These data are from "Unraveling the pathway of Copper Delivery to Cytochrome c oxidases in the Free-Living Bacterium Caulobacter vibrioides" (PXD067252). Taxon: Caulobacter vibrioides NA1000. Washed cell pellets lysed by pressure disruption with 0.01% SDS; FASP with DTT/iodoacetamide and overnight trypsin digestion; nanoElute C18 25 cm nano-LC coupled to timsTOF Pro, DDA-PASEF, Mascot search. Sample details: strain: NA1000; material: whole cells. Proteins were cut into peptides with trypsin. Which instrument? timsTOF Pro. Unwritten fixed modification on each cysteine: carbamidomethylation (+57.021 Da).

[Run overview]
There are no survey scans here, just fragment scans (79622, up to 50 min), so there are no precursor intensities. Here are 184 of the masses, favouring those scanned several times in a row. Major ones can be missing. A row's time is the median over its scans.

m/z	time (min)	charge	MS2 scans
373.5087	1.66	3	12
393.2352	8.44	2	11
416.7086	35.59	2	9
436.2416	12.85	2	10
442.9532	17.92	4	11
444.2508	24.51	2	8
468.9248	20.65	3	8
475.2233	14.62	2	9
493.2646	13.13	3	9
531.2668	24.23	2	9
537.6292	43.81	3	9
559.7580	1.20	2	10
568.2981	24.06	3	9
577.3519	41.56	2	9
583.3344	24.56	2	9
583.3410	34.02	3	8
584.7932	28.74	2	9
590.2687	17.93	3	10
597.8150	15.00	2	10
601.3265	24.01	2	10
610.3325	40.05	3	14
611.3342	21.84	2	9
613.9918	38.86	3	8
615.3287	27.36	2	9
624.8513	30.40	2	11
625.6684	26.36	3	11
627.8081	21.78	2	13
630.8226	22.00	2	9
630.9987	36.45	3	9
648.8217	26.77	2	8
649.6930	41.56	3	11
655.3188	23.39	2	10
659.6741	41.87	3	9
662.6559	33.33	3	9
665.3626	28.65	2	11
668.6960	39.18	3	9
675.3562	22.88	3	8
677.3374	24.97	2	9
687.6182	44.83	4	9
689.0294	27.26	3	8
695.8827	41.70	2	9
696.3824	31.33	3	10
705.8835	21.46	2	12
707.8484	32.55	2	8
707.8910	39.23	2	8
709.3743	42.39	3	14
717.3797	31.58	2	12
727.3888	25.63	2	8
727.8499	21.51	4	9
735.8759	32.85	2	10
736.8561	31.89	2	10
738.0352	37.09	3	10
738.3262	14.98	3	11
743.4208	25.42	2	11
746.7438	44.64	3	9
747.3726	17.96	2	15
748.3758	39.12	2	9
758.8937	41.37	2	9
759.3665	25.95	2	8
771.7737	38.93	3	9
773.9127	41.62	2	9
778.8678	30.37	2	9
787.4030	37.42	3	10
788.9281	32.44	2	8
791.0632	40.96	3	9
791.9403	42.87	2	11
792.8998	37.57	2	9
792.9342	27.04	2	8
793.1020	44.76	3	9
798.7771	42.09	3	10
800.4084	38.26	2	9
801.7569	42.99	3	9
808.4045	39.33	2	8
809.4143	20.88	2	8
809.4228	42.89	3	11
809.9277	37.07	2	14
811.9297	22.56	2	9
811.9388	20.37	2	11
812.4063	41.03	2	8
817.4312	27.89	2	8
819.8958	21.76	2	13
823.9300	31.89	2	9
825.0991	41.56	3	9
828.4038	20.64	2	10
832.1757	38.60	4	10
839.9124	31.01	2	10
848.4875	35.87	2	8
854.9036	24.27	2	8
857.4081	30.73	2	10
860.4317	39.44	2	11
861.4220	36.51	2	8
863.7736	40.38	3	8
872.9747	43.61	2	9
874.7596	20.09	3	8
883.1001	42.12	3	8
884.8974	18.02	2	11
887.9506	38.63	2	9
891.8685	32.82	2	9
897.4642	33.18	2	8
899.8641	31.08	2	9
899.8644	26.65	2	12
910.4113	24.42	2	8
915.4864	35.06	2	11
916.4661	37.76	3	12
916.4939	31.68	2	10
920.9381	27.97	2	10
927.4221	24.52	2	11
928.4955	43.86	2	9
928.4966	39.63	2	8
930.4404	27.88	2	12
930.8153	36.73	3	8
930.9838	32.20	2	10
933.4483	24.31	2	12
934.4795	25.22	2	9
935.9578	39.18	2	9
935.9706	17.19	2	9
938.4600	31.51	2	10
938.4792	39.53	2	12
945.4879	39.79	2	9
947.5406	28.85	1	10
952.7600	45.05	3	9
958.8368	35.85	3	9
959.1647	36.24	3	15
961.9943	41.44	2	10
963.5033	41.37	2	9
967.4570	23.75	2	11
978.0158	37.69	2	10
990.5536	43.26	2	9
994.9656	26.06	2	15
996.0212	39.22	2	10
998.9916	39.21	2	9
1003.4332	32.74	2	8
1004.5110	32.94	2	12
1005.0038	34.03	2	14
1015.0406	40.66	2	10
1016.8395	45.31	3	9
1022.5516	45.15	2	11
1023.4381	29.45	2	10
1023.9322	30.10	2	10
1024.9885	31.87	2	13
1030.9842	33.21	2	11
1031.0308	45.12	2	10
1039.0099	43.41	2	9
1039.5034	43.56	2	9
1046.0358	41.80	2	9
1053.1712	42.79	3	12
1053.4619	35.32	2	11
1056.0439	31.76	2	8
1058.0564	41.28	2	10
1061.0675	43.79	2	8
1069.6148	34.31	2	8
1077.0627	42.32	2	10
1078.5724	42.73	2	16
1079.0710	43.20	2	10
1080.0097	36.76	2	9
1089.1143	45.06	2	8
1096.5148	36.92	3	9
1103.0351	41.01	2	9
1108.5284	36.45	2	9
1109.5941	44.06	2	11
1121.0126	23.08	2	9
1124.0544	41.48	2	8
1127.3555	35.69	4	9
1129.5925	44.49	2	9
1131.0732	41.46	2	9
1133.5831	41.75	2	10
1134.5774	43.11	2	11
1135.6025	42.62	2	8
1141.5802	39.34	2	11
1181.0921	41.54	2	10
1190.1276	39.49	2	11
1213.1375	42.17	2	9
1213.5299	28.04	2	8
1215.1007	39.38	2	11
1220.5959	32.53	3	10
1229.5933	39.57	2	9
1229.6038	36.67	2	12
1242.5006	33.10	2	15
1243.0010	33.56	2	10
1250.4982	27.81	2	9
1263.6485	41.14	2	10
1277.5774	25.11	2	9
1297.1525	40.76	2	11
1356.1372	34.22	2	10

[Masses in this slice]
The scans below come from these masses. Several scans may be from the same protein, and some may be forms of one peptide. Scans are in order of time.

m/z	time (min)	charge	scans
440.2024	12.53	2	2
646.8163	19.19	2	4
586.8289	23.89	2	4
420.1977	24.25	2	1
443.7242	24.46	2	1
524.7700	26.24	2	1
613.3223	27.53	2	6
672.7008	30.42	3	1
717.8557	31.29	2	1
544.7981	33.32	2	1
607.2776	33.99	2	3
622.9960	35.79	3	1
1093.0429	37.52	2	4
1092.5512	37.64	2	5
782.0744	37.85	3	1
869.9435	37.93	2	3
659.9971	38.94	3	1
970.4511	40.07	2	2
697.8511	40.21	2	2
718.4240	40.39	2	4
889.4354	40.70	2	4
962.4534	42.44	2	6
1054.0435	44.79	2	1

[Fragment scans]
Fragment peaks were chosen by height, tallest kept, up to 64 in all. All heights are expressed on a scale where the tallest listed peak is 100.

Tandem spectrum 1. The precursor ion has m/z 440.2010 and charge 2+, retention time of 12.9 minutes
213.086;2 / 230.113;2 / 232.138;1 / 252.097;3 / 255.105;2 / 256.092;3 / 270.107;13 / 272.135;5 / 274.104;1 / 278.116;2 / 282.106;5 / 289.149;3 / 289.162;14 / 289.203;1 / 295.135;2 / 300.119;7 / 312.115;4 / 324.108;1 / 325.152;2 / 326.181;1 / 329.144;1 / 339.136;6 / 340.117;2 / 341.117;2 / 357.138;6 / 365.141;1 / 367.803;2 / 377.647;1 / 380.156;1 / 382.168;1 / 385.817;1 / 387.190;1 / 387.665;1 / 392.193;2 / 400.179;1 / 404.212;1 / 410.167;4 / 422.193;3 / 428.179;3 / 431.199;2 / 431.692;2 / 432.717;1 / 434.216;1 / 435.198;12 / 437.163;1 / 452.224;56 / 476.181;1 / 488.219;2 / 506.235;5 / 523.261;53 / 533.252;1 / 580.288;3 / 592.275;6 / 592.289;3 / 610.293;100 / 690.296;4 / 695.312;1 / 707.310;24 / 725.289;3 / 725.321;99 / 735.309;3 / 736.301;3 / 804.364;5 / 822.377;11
Likeliest peptide: GPDSAYGGR
Match confidence: almost certain
Source protein: TonB-dependent receptor (CCNA_00028, A0A0H3C5S7)
Peak labels: y2+ 232.138 | y3+ 289.162 | y4+ 452.224 | y5+ 523.261 | y6+ 610.293 | y7+ 725.321 | y8+ 822.377 | b3+ 270.107 | b4+ 357.138 | b5+ 428.179 | y3-NH3+ 272.135 | y4-H2O+ 434.216 | y4-NH3+ 435.198 | y5-NH3+ 506.235 | y6-H2O+ 592.289 | y7-H2O+ 707.310 | y8-H2O+ 804.364 | b3-H2O+ 252.097 | b4-H2O+ 339.136 | b5-H2O+ 410.167 | a4+ 329.144 | a5+ 400.179 | p-H2O++ 431.199 | p-NH3++ 431.692 | int(PD) 213.086 | int(DSA-H2O) 256.092 | int(DSA) 274.104 | int(PDS-H2O) 282.106 | int(PDS) 300.119 | int(DSAY) 437.163

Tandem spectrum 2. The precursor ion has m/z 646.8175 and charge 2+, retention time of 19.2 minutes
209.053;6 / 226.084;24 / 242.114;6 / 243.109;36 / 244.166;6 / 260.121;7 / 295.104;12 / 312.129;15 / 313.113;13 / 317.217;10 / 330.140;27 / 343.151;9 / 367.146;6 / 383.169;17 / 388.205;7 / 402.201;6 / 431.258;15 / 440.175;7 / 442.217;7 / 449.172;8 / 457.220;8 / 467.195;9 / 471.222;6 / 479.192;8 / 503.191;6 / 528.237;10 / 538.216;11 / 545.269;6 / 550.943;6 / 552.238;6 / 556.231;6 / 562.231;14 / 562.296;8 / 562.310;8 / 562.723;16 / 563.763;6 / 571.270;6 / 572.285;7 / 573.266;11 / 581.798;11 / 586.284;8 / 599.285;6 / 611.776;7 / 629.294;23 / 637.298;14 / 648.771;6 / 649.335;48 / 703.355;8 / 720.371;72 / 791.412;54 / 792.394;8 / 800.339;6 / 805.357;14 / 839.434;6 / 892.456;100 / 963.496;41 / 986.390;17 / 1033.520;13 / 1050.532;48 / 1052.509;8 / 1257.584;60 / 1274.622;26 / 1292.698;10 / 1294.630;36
Likeliest peptide: NQSATAASMNAVK
Match confidence: almost certain
Source protein: Flagellin FljK (fljK, P18913)
Peak labels: y3+ 317.217 | y4+ 431.258 | y5+ 562.296 | y6+ 649.335 | y7+ 720.371 | y8+ 791.412 | y9+ 892.456 | y10+ 963.496 | y11+ 1050.532 | b2+ 243.109 | b3+ 330.140 | b6+ 573.266 | y5-NH3+ 545.269 | y7-NH3+ 703.355 | b2-NH3+ 226.084 | b3-H2O+ 312.129 | b3-NH3+ 313.113 | b4-H2O+ 383.169 | b6-NH3+ 556.231

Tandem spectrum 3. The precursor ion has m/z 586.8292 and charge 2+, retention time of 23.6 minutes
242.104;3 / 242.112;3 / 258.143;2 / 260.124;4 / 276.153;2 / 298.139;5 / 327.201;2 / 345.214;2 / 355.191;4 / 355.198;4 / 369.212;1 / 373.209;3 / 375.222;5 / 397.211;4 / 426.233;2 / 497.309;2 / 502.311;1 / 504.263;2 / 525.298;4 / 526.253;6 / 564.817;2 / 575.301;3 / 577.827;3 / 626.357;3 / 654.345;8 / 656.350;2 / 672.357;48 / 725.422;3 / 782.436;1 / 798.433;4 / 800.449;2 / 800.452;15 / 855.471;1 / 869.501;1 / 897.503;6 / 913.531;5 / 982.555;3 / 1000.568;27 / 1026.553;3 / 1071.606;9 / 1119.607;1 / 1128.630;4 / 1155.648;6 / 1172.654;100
Likeliest peptide: no reliable match

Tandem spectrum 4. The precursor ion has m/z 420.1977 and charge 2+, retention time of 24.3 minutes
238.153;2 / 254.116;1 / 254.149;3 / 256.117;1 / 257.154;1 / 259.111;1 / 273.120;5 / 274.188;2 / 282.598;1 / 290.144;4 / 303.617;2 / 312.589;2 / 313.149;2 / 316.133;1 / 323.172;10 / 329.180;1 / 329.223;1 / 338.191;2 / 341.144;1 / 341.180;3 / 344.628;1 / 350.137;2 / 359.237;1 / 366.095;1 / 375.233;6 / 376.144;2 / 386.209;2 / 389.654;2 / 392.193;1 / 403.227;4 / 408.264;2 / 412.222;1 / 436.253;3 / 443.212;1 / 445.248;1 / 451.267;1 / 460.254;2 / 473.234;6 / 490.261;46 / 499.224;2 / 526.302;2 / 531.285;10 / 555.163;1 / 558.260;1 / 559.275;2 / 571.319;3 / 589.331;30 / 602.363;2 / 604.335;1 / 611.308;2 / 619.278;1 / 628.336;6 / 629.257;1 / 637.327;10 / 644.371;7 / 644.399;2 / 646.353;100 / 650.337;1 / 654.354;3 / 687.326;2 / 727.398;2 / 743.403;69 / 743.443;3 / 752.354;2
Likeliest peptide: SDFDSLR
Match confidence: highly likely
Source protein: Flagellin FljK (fljK, P18913) (or a close relative)
Peak labels: y3+ 375.233 | y4+ 490.261 | y5+ 637.327 | y6+ 752.354 | b3+ 350.137 | y4-NH3+ 473.234

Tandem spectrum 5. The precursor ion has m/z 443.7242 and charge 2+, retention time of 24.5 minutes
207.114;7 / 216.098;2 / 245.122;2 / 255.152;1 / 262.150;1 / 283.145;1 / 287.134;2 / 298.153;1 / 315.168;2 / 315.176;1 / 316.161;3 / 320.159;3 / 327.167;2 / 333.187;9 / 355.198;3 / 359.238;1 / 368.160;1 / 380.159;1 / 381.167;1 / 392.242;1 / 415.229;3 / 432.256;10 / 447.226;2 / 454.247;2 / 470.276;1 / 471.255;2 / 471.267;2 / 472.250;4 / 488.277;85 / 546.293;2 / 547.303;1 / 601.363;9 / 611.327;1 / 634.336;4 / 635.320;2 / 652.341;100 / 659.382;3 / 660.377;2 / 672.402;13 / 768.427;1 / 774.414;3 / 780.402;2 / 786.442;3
Likeliest peptide: SFYGVASR
Match confidence: almost certain
Source protein: TonB-dependent receptor (CCNA_00028, A0A0H3C5S7)
Peak labels: y2+ 262.150 | y3+ 333.187 | y4+ 432.256 | y6+ 652.341 | y2-NH3+ 245.122 | y3-H2O+ 315.176 | y3-NH3+ 316.161 | y4-NH3+ 415.229 | y5-H2O+ 471.267 | y5-NH3+ 472.250 | y6-H2O+ 634.336 | y6-NH3+ 635.320 | b3-H2O+ 380.159 | a2+ 207.114 | int(GVAS) 315.168 | int(YGV) 320.159 | int(FYG) 368.160
Probable second peptide in the scan: TNAIELAR, 2+, precursor 444.25. Ions: b2+ 216.098 | b3+ 287.134 | y3+ 359.238 | y5+ 601.363 | y6+ 672.402 | y7+ 786.442

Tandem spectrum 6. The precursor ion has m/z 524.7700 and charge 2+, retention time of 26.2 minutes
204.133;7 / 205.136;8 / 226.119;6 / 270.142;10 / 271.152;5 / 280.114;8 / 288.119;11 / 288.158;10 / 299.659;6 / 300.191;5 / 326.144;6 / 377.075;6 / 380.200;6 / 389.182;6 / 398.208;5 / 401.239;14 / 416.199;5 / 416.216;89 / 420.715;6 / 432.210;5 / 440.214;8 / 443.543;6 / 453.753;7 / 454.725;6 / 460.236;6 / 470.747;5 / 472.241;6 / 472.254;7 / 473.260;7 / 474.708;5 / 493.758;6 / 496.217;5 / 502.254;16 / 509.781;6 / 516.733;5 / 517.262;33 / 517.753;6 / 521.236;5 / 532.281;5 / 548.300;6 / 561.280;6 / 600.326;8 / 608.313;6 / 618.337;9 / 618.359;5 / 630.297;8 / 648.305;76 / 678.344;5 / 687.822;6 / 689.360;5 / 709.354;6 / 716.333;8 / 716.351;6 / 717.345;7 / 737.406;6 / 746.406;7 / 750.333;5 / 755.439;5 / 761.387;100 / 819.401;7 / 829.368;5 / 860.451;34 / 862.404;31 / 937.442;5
Likeliest peptide: TSVLMTPDGK
Match confidence: almost certain
Source protein: Isocitrate dehydrogenase [NADP] (CCNA_02607, A0A0H3C9I5)
Peak labels: y2+ 204.133 | y4+ 416.216 | y5+ 517.262 | y6+ 648.305 | y7+ 761.387 | y8+ 860.451 | b3+ 288.158 | b4+ 401.239 | b5+ 532.281 | y4-H2O+ 398.208 | y6-H2O+ 630.297 | b3-H2O+ 270.142 | int(SVL) 300.191

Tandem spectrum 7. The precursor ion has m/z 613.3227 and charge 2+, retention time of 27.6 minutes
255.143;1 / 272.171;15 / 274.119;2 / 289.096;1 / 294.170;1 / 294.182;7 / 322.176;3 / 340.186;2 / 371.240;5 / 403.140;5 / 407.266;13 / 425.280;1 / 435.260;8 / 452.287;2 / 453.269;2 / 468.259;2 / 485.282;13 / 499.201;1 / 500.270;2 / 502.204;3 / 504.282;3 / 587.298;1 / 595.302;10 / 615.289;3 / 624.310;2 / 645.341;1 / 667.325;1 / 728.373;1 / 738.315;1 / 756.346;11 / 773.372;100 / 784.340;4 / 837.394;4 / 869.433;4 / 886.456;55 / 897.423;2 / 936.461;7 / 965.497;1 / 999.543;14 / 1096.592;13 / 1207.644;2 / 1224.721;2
Likeliest peptide: EPIICQNVPR
Match confidence: almost certain
Source protein: Isocitrate dehydrogenase [NADP] (CCNA_02607, A0A0H3C9I5)
Peak labels: y2+ 272.171 | y3+ 371.240 | y4+ 485.282 | y6+ 773.372 | y7+ 886.456 | y8+ 999.543 | y8++ 500.270 | y9+ 1096.592 | b3+ 340.186 | b4+ 453.269 | y2-NH3+ 255.143 | y4-NH3+ 468.259 | y6-NH3+ 756.346 | y7-NH3+ 869.433 | b3-H2O+ 322.176 | b4-H2O+ 435.260 | b7-H2O+ 837.394 | b8-H2O+ 936.461 | int(IC) 274.119 | int(CQ) 289.096 | int(CQN) 403.140 | int(CQNV) 502.204

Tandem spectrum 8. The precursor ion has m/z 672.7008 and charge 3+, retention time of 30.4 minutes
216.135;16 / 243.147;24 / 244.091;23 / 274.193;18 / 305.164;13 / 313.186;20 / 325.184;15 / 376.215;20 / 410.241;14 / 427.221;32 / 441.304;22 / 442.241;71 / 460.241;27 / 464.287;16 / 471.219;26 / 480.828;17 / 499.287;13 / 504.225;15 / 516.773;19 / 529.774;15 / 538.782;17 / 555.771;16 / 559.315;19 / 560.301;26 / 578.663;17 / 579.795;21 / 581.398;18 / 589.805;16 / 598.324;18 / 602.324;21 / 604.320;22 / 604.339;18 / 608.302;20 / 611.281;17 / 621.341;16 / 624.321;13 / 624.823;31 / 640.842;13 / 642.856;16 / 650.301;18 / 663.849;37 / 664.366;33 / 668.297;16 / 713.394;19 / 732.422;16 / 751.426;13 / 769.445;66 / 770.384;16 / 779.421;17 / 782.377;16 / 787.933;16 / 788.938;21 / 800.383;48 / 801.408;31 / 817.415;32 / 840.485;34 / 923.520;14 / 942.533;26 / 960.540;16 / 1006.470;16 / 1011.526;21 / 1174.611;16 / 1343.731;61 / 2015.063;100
Likeliest peptide: RVADPSSSKFTAPLVDTPK
Match confidence: highly likely
Source protein: TonB-dependent receptor (CCNA_00028, A0A0H3C5S7)
Peak labels: y4+ 460.241 | y5+ 559.315 | y7+ 769.445 | y8+ 840.485 | y15++ 787.933 | b4+ 442.241 | b8+ 800.383 | b12++ 624.321 | y7-H2O+ 751.426 | y7-H2O++ 376.215 | y9-H2O+ 923.520 | y15-NH3++ 779.421 | b8-H2O+ 782.377 | b10-NH3++ 529.774 | b11-H2O++ 579.795 | b13-H2O++ 663.849

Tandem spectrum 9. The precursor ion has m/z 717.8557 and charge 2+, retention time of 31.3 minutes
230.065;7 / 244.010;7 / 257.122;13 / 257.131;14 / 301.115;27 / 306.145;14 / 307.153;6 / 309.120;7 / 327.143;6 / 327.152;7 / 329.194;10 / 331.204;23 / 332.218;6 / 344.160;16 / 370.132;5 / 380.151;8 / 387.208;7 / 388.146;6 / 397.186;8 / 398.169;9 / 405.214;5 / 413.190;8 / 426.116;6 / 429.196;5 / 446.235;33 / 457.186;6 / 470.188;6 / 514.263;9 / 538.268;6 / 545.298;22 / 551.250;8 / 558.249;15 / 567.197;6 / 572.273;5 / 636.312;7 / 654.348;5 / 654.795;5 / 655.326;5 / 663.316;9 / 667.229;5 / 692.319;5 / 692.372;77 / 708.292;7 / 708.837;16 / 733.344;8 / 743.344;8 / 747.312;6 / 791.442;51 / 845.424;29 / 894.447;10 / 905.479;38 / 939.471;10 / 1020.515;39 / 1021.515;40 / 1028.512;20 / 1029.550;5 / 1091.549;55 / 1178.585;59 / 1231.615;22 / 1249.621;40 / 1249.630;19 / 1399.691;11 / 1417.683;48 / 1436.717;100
Likeliest peptide: GQASAN[+0.9840]NVFVDGVR
Match confidence: almost certain
Source protein: TonB-dependent receptor (CCNA_00028, A0A0H3C5S7)
Peak labels: y3+ 331.204 | y4+ 446.235 | y5+ 545.298 | y6+ 692.372 | y7+ 791.442 | y8+ 905.479 | y9+ 1020.515 | y10+ 1091.549 | y11+ 1178.585 | y12+ 1249.621 | b3+ 257.122 | b4+ 344.160 | b8+ 743.344 | y12-H2O+ 1231.615 | b5-H2O+ 397.186 | b5-NH3+ 398.169 | p-H2O++ 708.837 | int(AN[+0.9840]N) 301.115 | int(SAN[+0.9840]N) 388.146 | y9+ isotope 1021.515

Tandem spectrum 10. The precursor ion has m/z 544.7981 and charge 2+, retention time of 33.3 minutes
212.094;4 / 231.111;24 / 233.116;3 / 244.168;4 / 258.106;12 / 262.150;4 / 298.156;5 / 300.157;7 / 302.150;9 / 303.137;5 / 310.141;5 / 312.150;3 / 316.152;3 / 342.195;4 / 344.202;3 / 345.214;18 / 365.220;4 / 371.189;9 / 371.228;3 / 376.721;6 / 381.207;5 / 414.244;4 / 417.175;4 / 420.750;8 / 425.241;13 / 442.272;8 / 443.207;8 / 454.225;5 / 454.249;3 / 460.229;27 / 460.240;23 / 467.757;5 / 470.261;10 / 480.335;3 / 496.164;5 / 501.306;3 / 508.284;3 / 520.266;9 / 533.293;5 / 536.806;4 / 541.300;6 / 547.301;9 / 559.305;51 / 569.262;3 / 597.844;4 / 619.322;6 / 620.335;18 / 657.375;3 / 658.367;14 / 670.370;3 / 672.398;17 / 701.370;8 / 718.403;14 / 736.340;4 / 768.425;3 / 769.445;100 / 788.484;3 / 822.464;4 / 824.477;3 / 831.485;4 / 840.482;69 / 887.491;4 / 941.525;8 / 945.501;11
Relative to scan 8, this peptide measures about 927.50 Da lighter. Shared peaks include that scan's y4+, y5+, y7+ and y8+.
Likeliest peptide: FTAPLVDTPK
Match confidence: highly likely
Source protein: TonB-dependent receptor (CCNA_00028, A0A0H3C5S7)
Peak labels: y2+ 244.168 | y3+ 345.214 | y4+ 460.240 | y5+ 559.305 | y6+ 672.398 | y7+ 769.445 | y8+ 840.482 | y8++ 420.750 | y9+ 941.525 | y4-NH3+ 443.207 | y5-H2O+ 541.300 | y8-H2O+ 822.464 | b2-H2O+ 231.111 | b3-H2O+ 302.150 | int(VDT) 316.152 | int(PLVD) 425.241

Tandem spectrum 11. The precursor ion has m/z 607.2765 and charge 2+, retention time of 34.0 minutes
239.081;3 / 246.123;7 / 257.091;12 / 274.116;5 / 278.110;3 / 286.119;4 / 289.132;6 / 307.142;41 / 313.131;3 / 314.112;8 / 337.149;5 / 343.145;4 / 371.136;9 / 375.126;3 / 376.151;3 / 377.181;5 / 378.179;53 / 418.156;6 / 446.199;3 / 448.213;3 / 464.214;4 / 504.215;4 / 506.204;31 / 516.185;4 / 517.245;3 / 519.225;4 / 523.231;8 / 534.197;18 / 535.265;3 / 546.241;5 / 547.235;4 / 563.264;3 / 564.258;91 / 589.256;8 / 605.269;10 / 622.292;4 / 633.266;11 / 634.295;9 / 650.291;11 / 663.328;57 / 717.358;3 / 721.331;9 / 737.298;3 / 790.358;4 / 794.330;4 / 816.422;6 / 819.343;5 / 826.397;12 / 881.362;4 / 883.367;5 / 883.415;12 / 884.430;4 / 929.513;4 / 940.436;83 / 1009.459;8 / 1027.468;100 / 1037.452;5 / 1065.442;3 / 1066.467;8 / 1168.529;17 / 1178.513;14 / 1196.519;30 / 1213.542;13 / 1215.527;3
Likeliest peptide: WSGGYVWACK
Match confidence: almost certain
Source protein: Isocitrate dehydrogenase [NADP] (CCNA_02607, A0A0H3C9I5)
Peak labels: y2+ 307.142 | y3+ 378.179 | y4+ 564.258 | y5+ 663.328 | y6+ 826.397 | y7+ 883.415 | y8+ 940.436 | y9+ 1027.468 | b2+ 274.116 | b6+ 650.291 | y2-H2O+ 289.132 | y4-NH3+ 547.235 | y9-H2O+ 1009.459 | b3-H2O+ 313.131 | a2+ 246.123 | p+ 1213.542 | int(GGYV) 377.181 | int(WAC) 418.156

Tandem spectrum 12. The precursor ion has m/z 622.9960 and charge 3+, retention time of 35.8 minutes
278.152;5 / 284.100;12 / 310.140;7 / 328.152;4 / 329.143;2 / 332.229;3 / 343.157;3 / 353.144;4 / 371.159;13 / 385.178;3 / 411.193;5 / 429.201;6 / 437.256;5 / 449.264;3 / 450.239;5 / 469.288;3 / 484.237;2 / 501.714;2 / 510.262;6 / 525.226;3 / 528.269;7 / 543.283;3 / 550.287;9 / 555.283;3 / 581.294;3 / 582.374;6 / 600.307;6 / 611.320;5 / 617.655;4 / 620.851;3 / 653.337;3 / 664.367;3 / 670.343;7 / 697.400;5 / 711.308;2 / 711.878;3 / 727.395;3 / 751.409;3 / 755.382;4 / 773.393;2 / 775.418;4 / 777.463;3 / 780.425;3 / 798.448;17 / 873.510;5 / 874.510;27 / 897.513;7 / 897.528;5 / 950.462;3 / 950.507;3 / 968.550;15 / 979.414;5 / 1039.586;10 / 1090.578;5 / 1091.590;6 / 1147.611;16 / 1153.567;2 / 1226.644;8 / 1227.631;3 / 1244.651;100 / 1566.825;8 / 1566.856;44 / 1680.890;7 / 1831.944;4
Likeliest peptide: WNPTETVAAVTDLHGKK
Match confidence: almost certain
Source protein: TonB-dependent receptor (CCNA_00028, A0A0H3C5S7)
Peak labels: y3+ 332.229 | y4+ 469.288 | y5+ 582.374 | y6+ 697.400 | y7+ 798.448 | y8+ 897.513 | y8++ 449.264 | y9+ 968.550 | y10+ 1039.586 | y15+ 1566.856 | y16+ 1680.890 | y15-NH3++ 775.418 | b2-NH3+ 284.100 | b6-H2O+ 711.308 | b11-NH3+ 1153.567 | int(PTE-H2O) 310.140 | int(PTE) 328.152 | int(PTET) 429.201 | int(PTETV) 528.269

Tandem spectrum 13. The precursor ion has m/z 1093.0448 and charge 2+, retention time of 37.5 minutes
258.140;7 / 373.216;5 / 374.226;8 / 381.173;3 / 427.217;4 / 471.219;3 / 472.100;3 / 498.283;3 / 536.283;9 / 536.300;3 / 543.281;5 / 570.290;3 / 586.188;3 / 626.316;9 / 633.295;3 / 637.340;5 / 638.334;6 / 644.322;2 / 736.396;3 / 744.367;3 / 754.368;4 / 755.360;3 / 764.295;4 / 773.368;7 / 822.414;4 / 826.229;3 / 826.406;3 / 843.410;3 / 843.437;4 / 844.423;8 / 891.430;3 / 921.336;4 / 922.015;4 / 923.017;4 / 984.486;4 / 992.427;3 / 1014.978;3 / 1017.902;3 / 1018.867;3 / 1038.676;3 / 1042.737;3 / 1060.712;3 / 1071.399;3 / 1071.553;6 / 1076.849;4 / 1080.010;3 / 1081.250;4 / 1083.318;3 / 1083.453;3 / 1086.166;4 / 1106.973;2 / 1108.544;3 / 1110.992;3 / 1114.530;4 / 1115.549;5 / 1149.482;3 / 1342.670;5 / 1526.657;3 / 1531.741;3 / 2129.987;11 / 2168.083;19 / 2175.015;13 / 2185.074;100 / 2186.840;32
Likeliest peptide: GVDVATTQAN[+0.9840]GVFTSVTYTPR
Match confidence: highly likely
Source protein: TonB-dependent receptor (CCNA_00028, A0A0H3C5S7)
Peak labels: y3+ 373.216 | y4+ 536.283 | y5+ 637.340 | y6+ 736.396 | y9+ 1071.553 | y12+ 1342.670 | y19++ 1014.978 | b6+ 543.281 | b7+ 644.322 | b9+ 843.410 | b12+ 1114.530 | b7-H2O+ 626.316 | b8-H2O+ 754.368 | b8-NH3+ 755.360 | b9-NH3+ 826.406 | b16-NH3+ 1531.741 | p+ 2185.074

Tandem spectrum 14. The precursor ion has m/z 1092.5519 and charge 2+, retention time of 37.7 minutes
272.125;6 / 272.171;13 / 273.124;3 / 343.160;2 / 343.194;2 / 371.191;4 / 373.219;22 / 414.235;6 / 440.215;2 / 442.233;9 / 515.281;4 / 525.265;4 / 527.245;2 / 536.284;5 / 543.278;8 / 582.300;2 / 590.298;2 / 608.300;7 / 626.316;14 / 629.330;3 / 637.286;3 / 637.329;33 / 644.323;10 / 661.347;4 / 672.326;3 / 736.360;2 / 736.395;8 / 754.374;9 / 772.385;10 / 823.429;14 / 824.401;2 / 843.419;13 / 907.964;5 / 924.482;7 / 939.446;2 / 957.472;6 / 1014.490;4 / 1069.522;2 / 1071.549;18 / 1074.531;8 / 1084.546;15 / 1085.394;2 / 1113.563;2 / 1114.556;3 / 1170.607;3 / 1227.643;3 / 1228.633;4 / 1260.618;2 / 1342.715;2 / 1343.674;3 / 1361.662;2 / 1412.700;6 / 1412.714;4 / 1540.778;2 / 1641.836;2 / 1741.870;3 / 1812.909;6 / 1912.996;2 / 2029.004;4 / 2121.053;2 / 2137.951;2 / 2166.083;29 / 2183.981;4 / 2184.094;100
Relative to scan 13, this peptide measures about 0.99 Da lighter. Recurring here: that scan's b6+, b7+, b9+, y3+, y4+, y5+, y6+ and y9+. Shifted by that mass: scan 13's b12+ to 1113.563.
Likeliest peptide: GVDVATTQANGVFTSVTYTPR
Match confidence: almost certain
Source protein: TonB-dependent receptor (CCNA_00028, A0A0H3C5S7)
Peak labels: y2+ 272.171 | y3+ 373.219 | y4+ 536.284 | y5+ 637.329 | y6+ 736.395 | y7+ 823.429 | y8+ 924.482 | y9+ 1071.549 | y10+ 1170.607 | y11+ 1227.643 | y13+ 1412.714 | y14+ 1540.778 | y15+ 1641.836 | y18+ 1912.996 | b3+ 272.125 | b4+ 371.191 | b5+ 442.233 | b6+ 543.278 | b7+ 644.323 | b8+ 772.385 | b9+ 843.419 | b10+ 957.472 | b11+ 1014.490 | b12+ 1113.563 | b13+ 1260.618 | b14+ 1361.662 | b6-H2O+ 525.265 | b7-H2O+ 626.316 | b8-H2O+ 754.374 | b10-H2O+ 939.446 | b14-H2O+ 1343.674 | a5+ 414.235 | a6+ 515.281 | p+ 2184.094

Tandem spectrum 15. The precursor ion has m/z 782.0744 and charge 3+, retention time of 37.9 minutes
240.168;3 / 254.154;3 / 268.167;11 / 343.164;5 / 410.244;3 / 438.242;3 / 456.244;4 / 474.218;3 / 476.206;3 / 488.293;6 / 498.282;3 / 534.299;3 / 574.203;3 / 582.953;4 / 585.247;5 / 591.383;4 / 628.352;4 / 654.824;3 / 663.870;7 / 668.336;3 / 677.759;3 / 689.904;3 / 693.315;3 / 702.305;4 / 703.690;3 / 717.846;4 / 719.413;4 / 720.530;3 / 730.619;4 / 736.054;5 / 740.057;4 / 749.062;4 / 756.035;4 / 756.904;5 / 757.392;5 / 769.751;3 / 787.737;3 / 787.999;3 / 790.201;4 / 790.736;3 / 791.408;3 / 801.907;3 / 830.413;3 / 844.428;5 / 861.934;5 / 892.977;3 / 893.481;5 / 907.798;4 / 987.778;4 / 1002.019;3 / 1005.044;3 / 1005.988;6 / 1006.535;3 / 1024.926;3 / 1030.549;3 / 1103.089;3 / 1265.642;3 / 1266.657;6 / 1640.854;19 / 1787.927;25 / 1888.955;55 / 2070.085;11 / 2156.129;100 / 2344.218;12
Likeliest peptide: TSPGITFGAGEGGQPLADRPFIR
Match confidence: highly likely
Source protein: TonB-dependent receptor (CCNA_00028, A0A0H3C5S7)
Peak labels: y12++ 663.870 | y14++ 756.904 | y16+ 1640.854 | y17+ 1787.927 | y18+ 1888.955 | y21+ 2156.129 | b4+ 343.164 | b5+ 456.244 | y9-NH3++ 534.299 | b5-H2O+ 438.242 | p+ 2344.218 | int(PGI) 268.167 | int(QPLA) 410.244

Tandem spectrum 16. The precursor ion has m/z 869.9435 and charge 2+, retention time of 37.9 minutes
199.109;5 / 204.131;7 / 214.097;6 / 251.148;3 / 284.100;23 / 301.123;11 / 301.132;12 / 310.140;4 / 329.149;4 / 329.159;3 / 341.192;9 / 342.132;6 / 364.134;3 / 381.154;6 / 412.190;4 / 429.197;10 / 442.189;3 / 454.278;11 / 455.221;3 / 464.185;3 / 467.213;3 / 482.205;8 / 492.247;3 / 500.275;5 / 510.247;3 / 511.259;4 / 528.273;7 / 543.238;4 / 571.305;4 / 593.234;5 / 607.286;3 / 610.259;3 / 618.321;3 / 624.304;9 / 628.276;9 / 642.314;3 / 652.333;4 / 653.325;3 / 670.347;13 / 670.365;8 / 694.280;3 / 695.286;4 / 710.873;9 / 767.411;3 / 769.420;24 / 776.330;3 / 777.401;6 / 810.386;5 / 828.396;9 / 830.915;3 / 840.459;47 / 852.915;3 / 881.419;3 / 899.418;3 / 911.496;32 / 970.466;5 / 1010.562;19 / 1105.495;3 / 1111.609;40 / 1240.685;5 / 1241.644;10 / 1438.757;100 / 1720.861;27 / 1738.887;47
Relative to scan 12, the neutral mass is about 128.09 Da lighter. Shifted by that mass: scan 12's y3+ to 204.131 (y2+ here), y4+ to 341.192 (y3+ here), y5+ to 454.278 (y4+ here), y7+ to 670.347 (y6+ here), y8+ to 769.420 (y7+ here).
Likeliest peptide: WNPTETVAAVTDLHGK
Match confidence: almost certain
Source protein: TonB-dependent receptor (CCNA_00028, A0A0H3C5S7)
Peak labels: y2+ 204.131 | y3+ 341.192 | y4+ 454.278 | y6+ 670.347 | y7+ 769.420 | y8+ 840.459 | y9+ 911.496 | y10+ 1010.562 | y11+ 1111.609 | y14+ 1438.757 | b2+ 301.132 | b5+ 628.276 | b7+ 828.396 | b8+ 899.418 | b9+ 970.466 | y6-H2O+ 652.333 | y6-NH3+ 653.325 | y14-H2O++ 710.873 | b2-NH3+ 284.100 | b3-NH3+ 381.154 | b4-NH3+ 482.205 | b5-H2O+ 610.259 | b7-H2O+ 810.386 | b8-H2O+ 881.419 | p+ 1738.887 | int(PT) 199.109 | int(LH) 251.148 | int(PTET) 429.197

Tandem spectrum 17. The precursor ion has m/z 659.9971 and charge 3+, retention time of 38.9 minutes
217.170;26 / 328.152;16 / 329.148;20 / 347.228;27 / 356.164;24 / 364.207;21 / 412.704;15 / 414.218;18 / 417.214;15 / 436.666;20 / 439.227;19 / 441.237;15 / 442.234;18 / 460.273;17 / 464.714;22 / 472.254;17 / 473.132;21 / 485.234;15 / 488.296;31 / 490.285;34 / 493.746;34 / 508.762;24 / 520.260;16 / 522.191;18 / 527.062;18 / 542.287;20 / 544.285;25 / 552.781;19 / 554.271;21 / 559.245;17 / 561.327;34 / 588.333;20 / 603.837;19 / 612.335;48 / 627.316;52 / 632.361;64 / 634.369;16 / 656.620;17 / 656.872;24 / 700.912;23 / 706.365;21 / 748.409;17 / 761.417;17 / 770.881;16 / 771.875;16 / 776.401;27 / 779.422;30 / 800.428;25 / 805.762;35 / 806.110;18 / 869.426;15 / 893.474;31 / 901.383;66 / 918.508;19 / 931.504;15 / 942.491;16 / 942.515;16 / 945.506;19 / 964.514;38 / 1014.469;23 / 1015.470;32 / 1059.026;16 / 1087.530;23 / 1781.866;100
Likeliest peptide: AKLDDN[+0.9840]QDLANFAATLEK
Match confidence: about even
Other contenders: AKLDDNQ[+0.9840]DLANFAATLEK (less likely)
Source protein: Isocitrate dehydrogenase [NADP] (CCNA_02607, A0A0H3C9I5)
Peak labels (top candidate): y4+ 490.285 | y5+ 561.327 | y6+ 632.361 | y7+ 779.422 | y8+ 893.474 | y9+ 964.514 | b8+ 901.383 | b9+ 1014.469 | y7-H2O+ 761.417

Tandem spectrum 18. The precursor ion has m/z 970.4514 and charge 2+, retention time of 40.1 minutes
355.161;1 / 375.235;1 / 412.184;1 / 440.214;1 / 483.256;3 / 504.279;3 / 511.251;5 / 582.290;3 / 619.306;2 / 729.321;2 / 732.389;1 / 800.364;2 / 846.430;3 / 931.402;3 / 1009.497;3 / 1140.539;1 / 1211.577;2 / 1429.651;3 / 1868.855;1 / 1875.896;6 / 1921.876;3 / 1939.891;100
Likeliest peptide: APDAGVAM[+15.9949]AMYNLDESIR
Match confidence: almost certain
Source protein: Isocitrate dehydrogenase [NADP] (CCNA_02607, A0A0H3C9I5)
Peak labels: y3+ 375.235 | y4+ 504.279 | y5+ 619.306 | y6+ 732.389 | y7+ 846.430 | y8+ 1009.497 | y9+ 1140.539 | y10+ 1211.577 | y12+ 1429.651 | y17+ 1868.855 | b4+ 355.161 | b5+ 412.184 | b6+ 511.251 | b7+ 582.290 | b8+ 729.321 | b9+ 800.364 | b10+ 931.402 | a6+ 483.256 | p+ 1939.891 | int(PDAGV) 440.214

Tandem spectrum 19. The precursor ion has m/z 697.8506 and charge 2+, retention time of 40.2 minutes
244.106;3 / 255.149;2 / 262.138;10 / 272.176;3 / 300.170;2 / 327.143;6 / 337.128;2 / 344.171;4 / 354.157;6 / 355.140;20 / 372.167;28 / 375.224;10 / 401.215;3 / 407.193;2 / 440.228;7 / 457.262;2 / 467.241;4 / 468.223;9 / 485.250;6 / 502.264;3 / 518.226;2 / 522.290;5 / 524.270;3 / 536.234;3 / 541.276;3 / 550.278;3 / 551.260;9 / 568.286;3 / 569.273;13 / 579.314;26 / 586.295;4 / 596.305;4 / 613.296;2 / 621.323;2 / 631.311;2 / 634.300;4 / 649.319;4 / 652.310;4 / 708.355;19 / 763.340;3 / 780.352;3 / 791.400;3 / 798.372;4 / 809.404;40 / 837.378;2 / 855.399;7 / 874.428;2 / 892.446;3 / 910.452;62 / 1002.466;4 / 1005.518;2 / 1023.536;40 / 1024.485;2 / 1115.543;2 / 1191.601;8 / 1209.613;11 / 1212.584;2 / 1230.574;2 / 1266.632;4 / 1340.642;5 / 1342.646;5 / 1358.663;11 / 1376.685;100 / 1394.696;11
Likeliest peptide: QGWLTTEGFLDK
Match confidence: almost certain
Source protein: Isocitrate dehydrogenase [NADP] (CCNA_02607, A0A0H3C9I5)
Peak labels: y2+ 262.138 | y3+ 375.224 | y4+ 522.290 | y5+ 579.314 | y6+ 708.355 | y7+ 809.404 | y8+ 910.452 | y9+ 1023.536 | y10+ 1209.613 | y11+ 1266.632 | b3+ 372.167 | b4+ 485.250 | b5+ 586.295 | y7-H2O+ 791.400 | y8-H2O+ 892.446 | y9-H2O+ 1005.518 | y10-H2O+ 1191.601 | y10-H2O++ 596.305 | b3-H2O+ 354.157 | b3-NH3+ 355.140 | b4-H2O+ 467.241 | b4-NH3+ 468.223 | b5-H2O+ 568.286 | b5-NH3+ 569.273 | b7-H2O+ 798.372 | b8-H2O+ 855.399 | b9-H2O+ 1002.466 | b10-H2O+ 1115.543 | b11-H2O+ 1230.574 | a3+ 344.171 | p+ 1394.696 | int(GW) 244.106 | int(WL-CO) 272.176 | int(WL) 300.170 | int(WLT) 401.215 | int(WLTT) 502.264

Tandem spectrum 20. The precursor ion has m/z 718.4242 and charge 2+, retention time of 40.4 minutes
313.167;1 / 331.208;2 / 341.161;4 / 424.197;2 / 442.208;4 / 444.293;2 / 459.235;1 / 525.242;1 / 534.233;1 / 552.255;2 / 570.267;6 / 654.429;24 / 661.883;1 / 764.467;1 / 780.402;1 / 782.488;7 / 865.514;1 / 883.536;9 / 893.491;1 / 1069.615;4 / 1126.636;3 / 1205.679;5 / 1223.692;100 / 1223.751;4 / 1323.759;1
Likeliest peptide: LVPGWTQPIIVGR
Match confidence: almost certain
Source protein: Isocitrate dehydrogenase [NADP] (CCNA_02607, A0A0H3C9I5)
Peak labels: y3+ 331.208 | y4+ 444.293 | y6+ 654.429 | y7+ 782.488 | y8+ 883.536 | y9+ 1069.615 | y10+ 1126.636 | y11+ 1223.692 | y12++ 661.883 | y11-H2O+ 1205.679 | int(PGW) 341.161 | int(PGWT) 442.208 | int(PGWTQ) 570.267

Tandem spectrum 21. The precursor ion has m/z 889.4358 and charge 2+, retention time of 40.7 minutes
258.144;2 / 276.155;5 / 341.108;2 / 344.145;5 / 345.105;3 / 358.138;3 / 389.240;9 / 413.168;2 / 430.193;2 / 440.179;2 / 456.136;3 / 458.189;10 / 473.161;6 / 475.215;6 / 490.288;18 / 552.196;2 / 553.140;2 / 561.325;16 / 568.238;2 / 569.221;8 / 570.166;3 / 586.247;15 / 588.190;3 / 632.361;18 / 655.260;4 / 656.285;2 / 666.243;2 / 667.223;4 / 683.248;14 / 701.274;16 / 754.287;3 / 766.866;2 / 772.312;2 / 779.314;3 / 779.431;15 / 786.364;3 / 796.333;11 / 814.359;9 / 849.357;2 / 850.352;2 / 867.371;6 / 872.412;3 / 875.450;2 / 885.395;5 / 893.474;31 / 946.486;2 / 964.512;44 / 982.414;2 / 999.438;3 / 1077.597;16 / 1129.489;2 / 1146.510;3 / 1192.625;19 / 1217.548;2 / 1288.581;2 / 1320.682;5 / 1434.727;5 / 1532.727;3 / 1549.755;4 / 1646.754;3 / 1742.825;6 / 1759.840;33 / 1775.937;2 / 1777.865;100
Likeliest peptide: LDDNQDLANFAATLEK
Match confidence: almost certain
Source protein: Isocitrate dehydrogenase [NADP] (CCNA_02607, A0A0H3C9I5)
Peak labels: y2+ 276.155 | y3+ 389.240 | y4+ 490.288 | y5+ 561.325 | y6+ 632.361 | y7+ 779.431 | y8+ 893.474 | y9+ 964.512 | y10+ 1077.597 | y11+ 1192.625 | y12+ 1320.682 | y13+ 1434.727 | y14+ 1549.755 | b3+ 344.145 | b4+ 458.189 | b5+ 586.247 | b6+ 701.274 | b7+ 814.359 | b8+ 885.395 | b9+ 999.438 | b10+ 1146.510 | b11+ 1217.548 | b12+ 1288.581 | y2-H2O+ 258.144 | y14-NH3+ 1532.727 | y14-NH3++ 766.866 | y15-H2O+ 1646.754 | b4-H2O+ 440.179 | b5-H2O+ 568.238 | b5-NH3+ 569.221 | b9-NH3+ 982.414 | b10-NH3+ 1129.489 | a4+ 430.193 | a7+ 786.364 | p+ 1777.865 | int(DDN) 345.105 | int(DNQ) 358.138 | int(DDNQ) 473.161

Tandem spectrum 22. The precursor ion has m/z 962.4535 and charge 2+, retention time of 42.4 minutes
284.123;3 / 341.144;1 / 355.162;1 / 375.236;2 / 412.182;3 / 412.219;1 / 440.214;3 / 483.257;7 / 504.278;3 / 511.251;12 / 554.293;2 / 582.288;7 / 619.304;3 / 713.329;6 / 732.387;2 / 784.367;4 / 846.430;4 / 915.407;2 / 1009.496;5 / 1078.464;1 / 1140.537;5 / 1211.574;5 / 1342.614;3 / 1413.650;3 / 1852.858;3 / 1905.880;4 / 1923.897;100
Against scan 18, the neutral mass is about 16.00 Da lighter. The peaks in common include that scan's y3+, y4+, y5+, y6+, y7+, y8+, y9+ and y10+. Shifted by that mass: scan 18's b8+ to 713.329, b9+ to 784.367, b10+ to 915.407, y12+ to 1413.650, y17+ to 1852.858.
Likeliest peptide: APDAGVAMAMYNLDESIR
Match confidence: almost certain
Source protein: Isocitrate dehydrogenase [NADP] (CCNA_02607, A0A0H3C9I5)
Peak labels: y3+ 375.236 | y4+ 504.278 | y5+ 619.304 | y6+ 732.387 | y7+ 846.430 | y8+ 1009.496 | y9+ 1140.537 | y10+ 1211.574 | y11+ 1342.614 | y12+ 1413.650 | y17+ 1852.858 | b3+ 284.123 | b4+ 355.162 | b5+ 412.182 | b6+ 511.251 | b7+ 582.288 | b8+ 713.329 | b9+ 784.367 | b10+ 915.407 | b11+ 1078.464 | a6+ 483.257 | a7+ 554.293 | p+ 1923.897 | int(PDAG) 341.144 | int(PDAGV) 440.214

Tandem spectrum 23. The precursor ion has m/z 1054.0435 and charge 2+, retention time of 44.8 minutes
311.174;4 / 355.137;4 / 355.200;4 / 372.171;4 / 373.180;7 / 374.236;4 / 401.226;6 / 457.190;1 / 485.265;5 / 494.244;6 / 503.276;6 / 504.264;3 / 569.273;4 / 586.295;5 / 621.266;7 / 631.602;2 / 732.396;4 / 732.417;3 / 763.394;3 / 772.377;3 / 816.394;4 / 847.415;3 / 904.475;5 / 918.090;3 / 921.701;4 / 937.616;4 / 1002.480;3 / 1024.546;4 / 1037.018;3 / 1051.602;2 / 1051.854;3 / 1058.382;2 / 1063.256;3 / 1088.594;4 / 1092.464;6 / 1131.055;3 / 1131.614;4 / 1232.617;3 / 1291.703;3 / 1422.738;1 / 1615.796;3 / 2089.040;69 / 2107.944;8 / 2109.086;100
Against scan 19, the neutral mass is about 712.39 Da heavier. Shared peaks include that scan's b3+ and b5+. Moved by the same mass: scan 19's y5+ to 1291.703 (y11+ here).
Likeliest peptide: QGWLTTEGFLDKIDENLK
Match confidence: highly likely
Source protein: Isocitrate dehydrogenase [NADP] (CCNA_02607, A0A0H3C9I5)
Peak labels: y3+ 374.236 | y4+ 503.276 | y11+ 1291.703 | b3+ 372.171 | b5+ 586.295 | b7+ 816.394 | y4-H2O+ 485.265 | b3-NH3+ 355.137 | b5-NH3+ 569.273 | b9-H2O+ 1002.480

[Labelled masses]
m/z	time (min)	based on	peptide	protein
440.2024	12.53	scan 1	GPDSAYGGR	TonB-dependent receptor (A0A0H3C5S7)
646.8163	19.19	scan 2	NQSATAASMNAVK	fljK
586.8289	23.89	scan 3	not assigned	-
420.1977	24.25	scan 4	SDFDSLR	fljK (or a close relative)
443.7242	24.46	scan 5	SFYGVASR	TonB-dependent receptor (A0A0H3C5S7)
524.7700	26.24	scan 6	TSVLMTPDGK	Isocitrate dehydrogenase [NADP] (A0A0H3C9I5)
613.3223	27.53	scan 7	EPIICQNVPR	Isocitrate dehydrogenase [NADP] (A0A0H3C9I5)
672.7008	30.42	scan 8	RVADPSSSKFTAPLVDTPK	TonB-dependent receptor (A0A0H3C5S7)
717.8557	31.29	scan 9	GQASAN[+0.9840]NVFVDGVR	TonB-dependent receptor (A0A0H3C5S7)
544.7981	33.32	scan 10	FTAPLVDTPK	TonB-dependent receptor (A0A0H3C5S7)
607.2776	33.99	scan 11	WSGGYVWACK	Isocitrate dehydrogenase [NADP] (A0A0H3C9I5)
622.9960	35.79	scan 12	WNPTETVAAVTDLHGKK	TonB-dependent receptor (A0A0H3C5S7)
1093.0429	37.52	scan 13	GVDVATTQAN[+0.9840]GVFTSVTYTPR	TonB-dependent receptor (A0A0H3C5S7)
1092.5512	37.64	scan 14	GVDVATTQANGVFTSVTYTPR	TonB-dependent receptor (A0A0H3C5S7)
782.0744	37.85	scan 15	TSPGITFGAGEGGQPLADRPFIR	TonB-dependent receptor (A0A0H3C5S7)
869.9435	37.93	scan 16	WNPTETVAAVTDLHGK	TonB-dependent receptor (A0A0H3C5S7)
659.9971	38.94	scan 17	AKLDDN[+0.9840]QDLANFAATLEK (site uncertain)	Isocitrate dehydrogenase [NADP] (A0A0H3C9I5)
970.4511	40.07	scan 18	APDAGVAM[+15.9949]AMYNLDESIR	Isocitrate dehydrogenase [NADP] (A0A0H3C9I5)
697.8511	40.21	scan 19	QGWLTTEGFLDK	Isocitrate dehydrogenase [NADP] (A0A0H3C9I5)
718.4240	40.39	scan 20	LVPGWTQPIIVGR	Isocitrate dehydrogenase [NADP] (A0A0H3C9I5)
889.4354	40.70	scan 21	LDDNQDLANFAATLEK	Isocitrate dehydrogenase [NADP] (A0A0H3C9I5)
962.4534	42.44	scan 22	APDAGVAMAMYNLDESIR	Isocitrate dehydrogenase [NADP] (A0A0H3C9I5)
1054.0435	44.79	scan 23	QGWLTTEGFLDKIDENLK	Isocitrate dehydrogenase [NADP] (A0A0H3C9I5)

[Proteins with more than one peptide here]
- Scans 1, 5, 8, 9, 10, 12, 13, 14, 15 and 16: 9 peptides of TonB-dependent receptor (CCNA_00028, A0A0H3C5S7). These scans cover residues 64-82, 106-142, 162-170, 295-302, 367-383 and 495-515 of its 773 residues.
- Scans 2 and 4: 2 peptides of Flagellin FljK (fljK, P18913). These scans cover residues 54-66 and 115-121 of its 273 residues. 1 of the peptides could also come from a close relative.
- Scans 6, 7, 11, 17, 18, 19, 20, 21, 22 and 23: 9 peptides of Isocitrate dehydrogenase [NADP] (CCNA_02607, A0A0H3C9I5). These scans cover residues 110-132, 171-188, 259-268, 290-299, 342-359 and 382-399 of its 403 residues.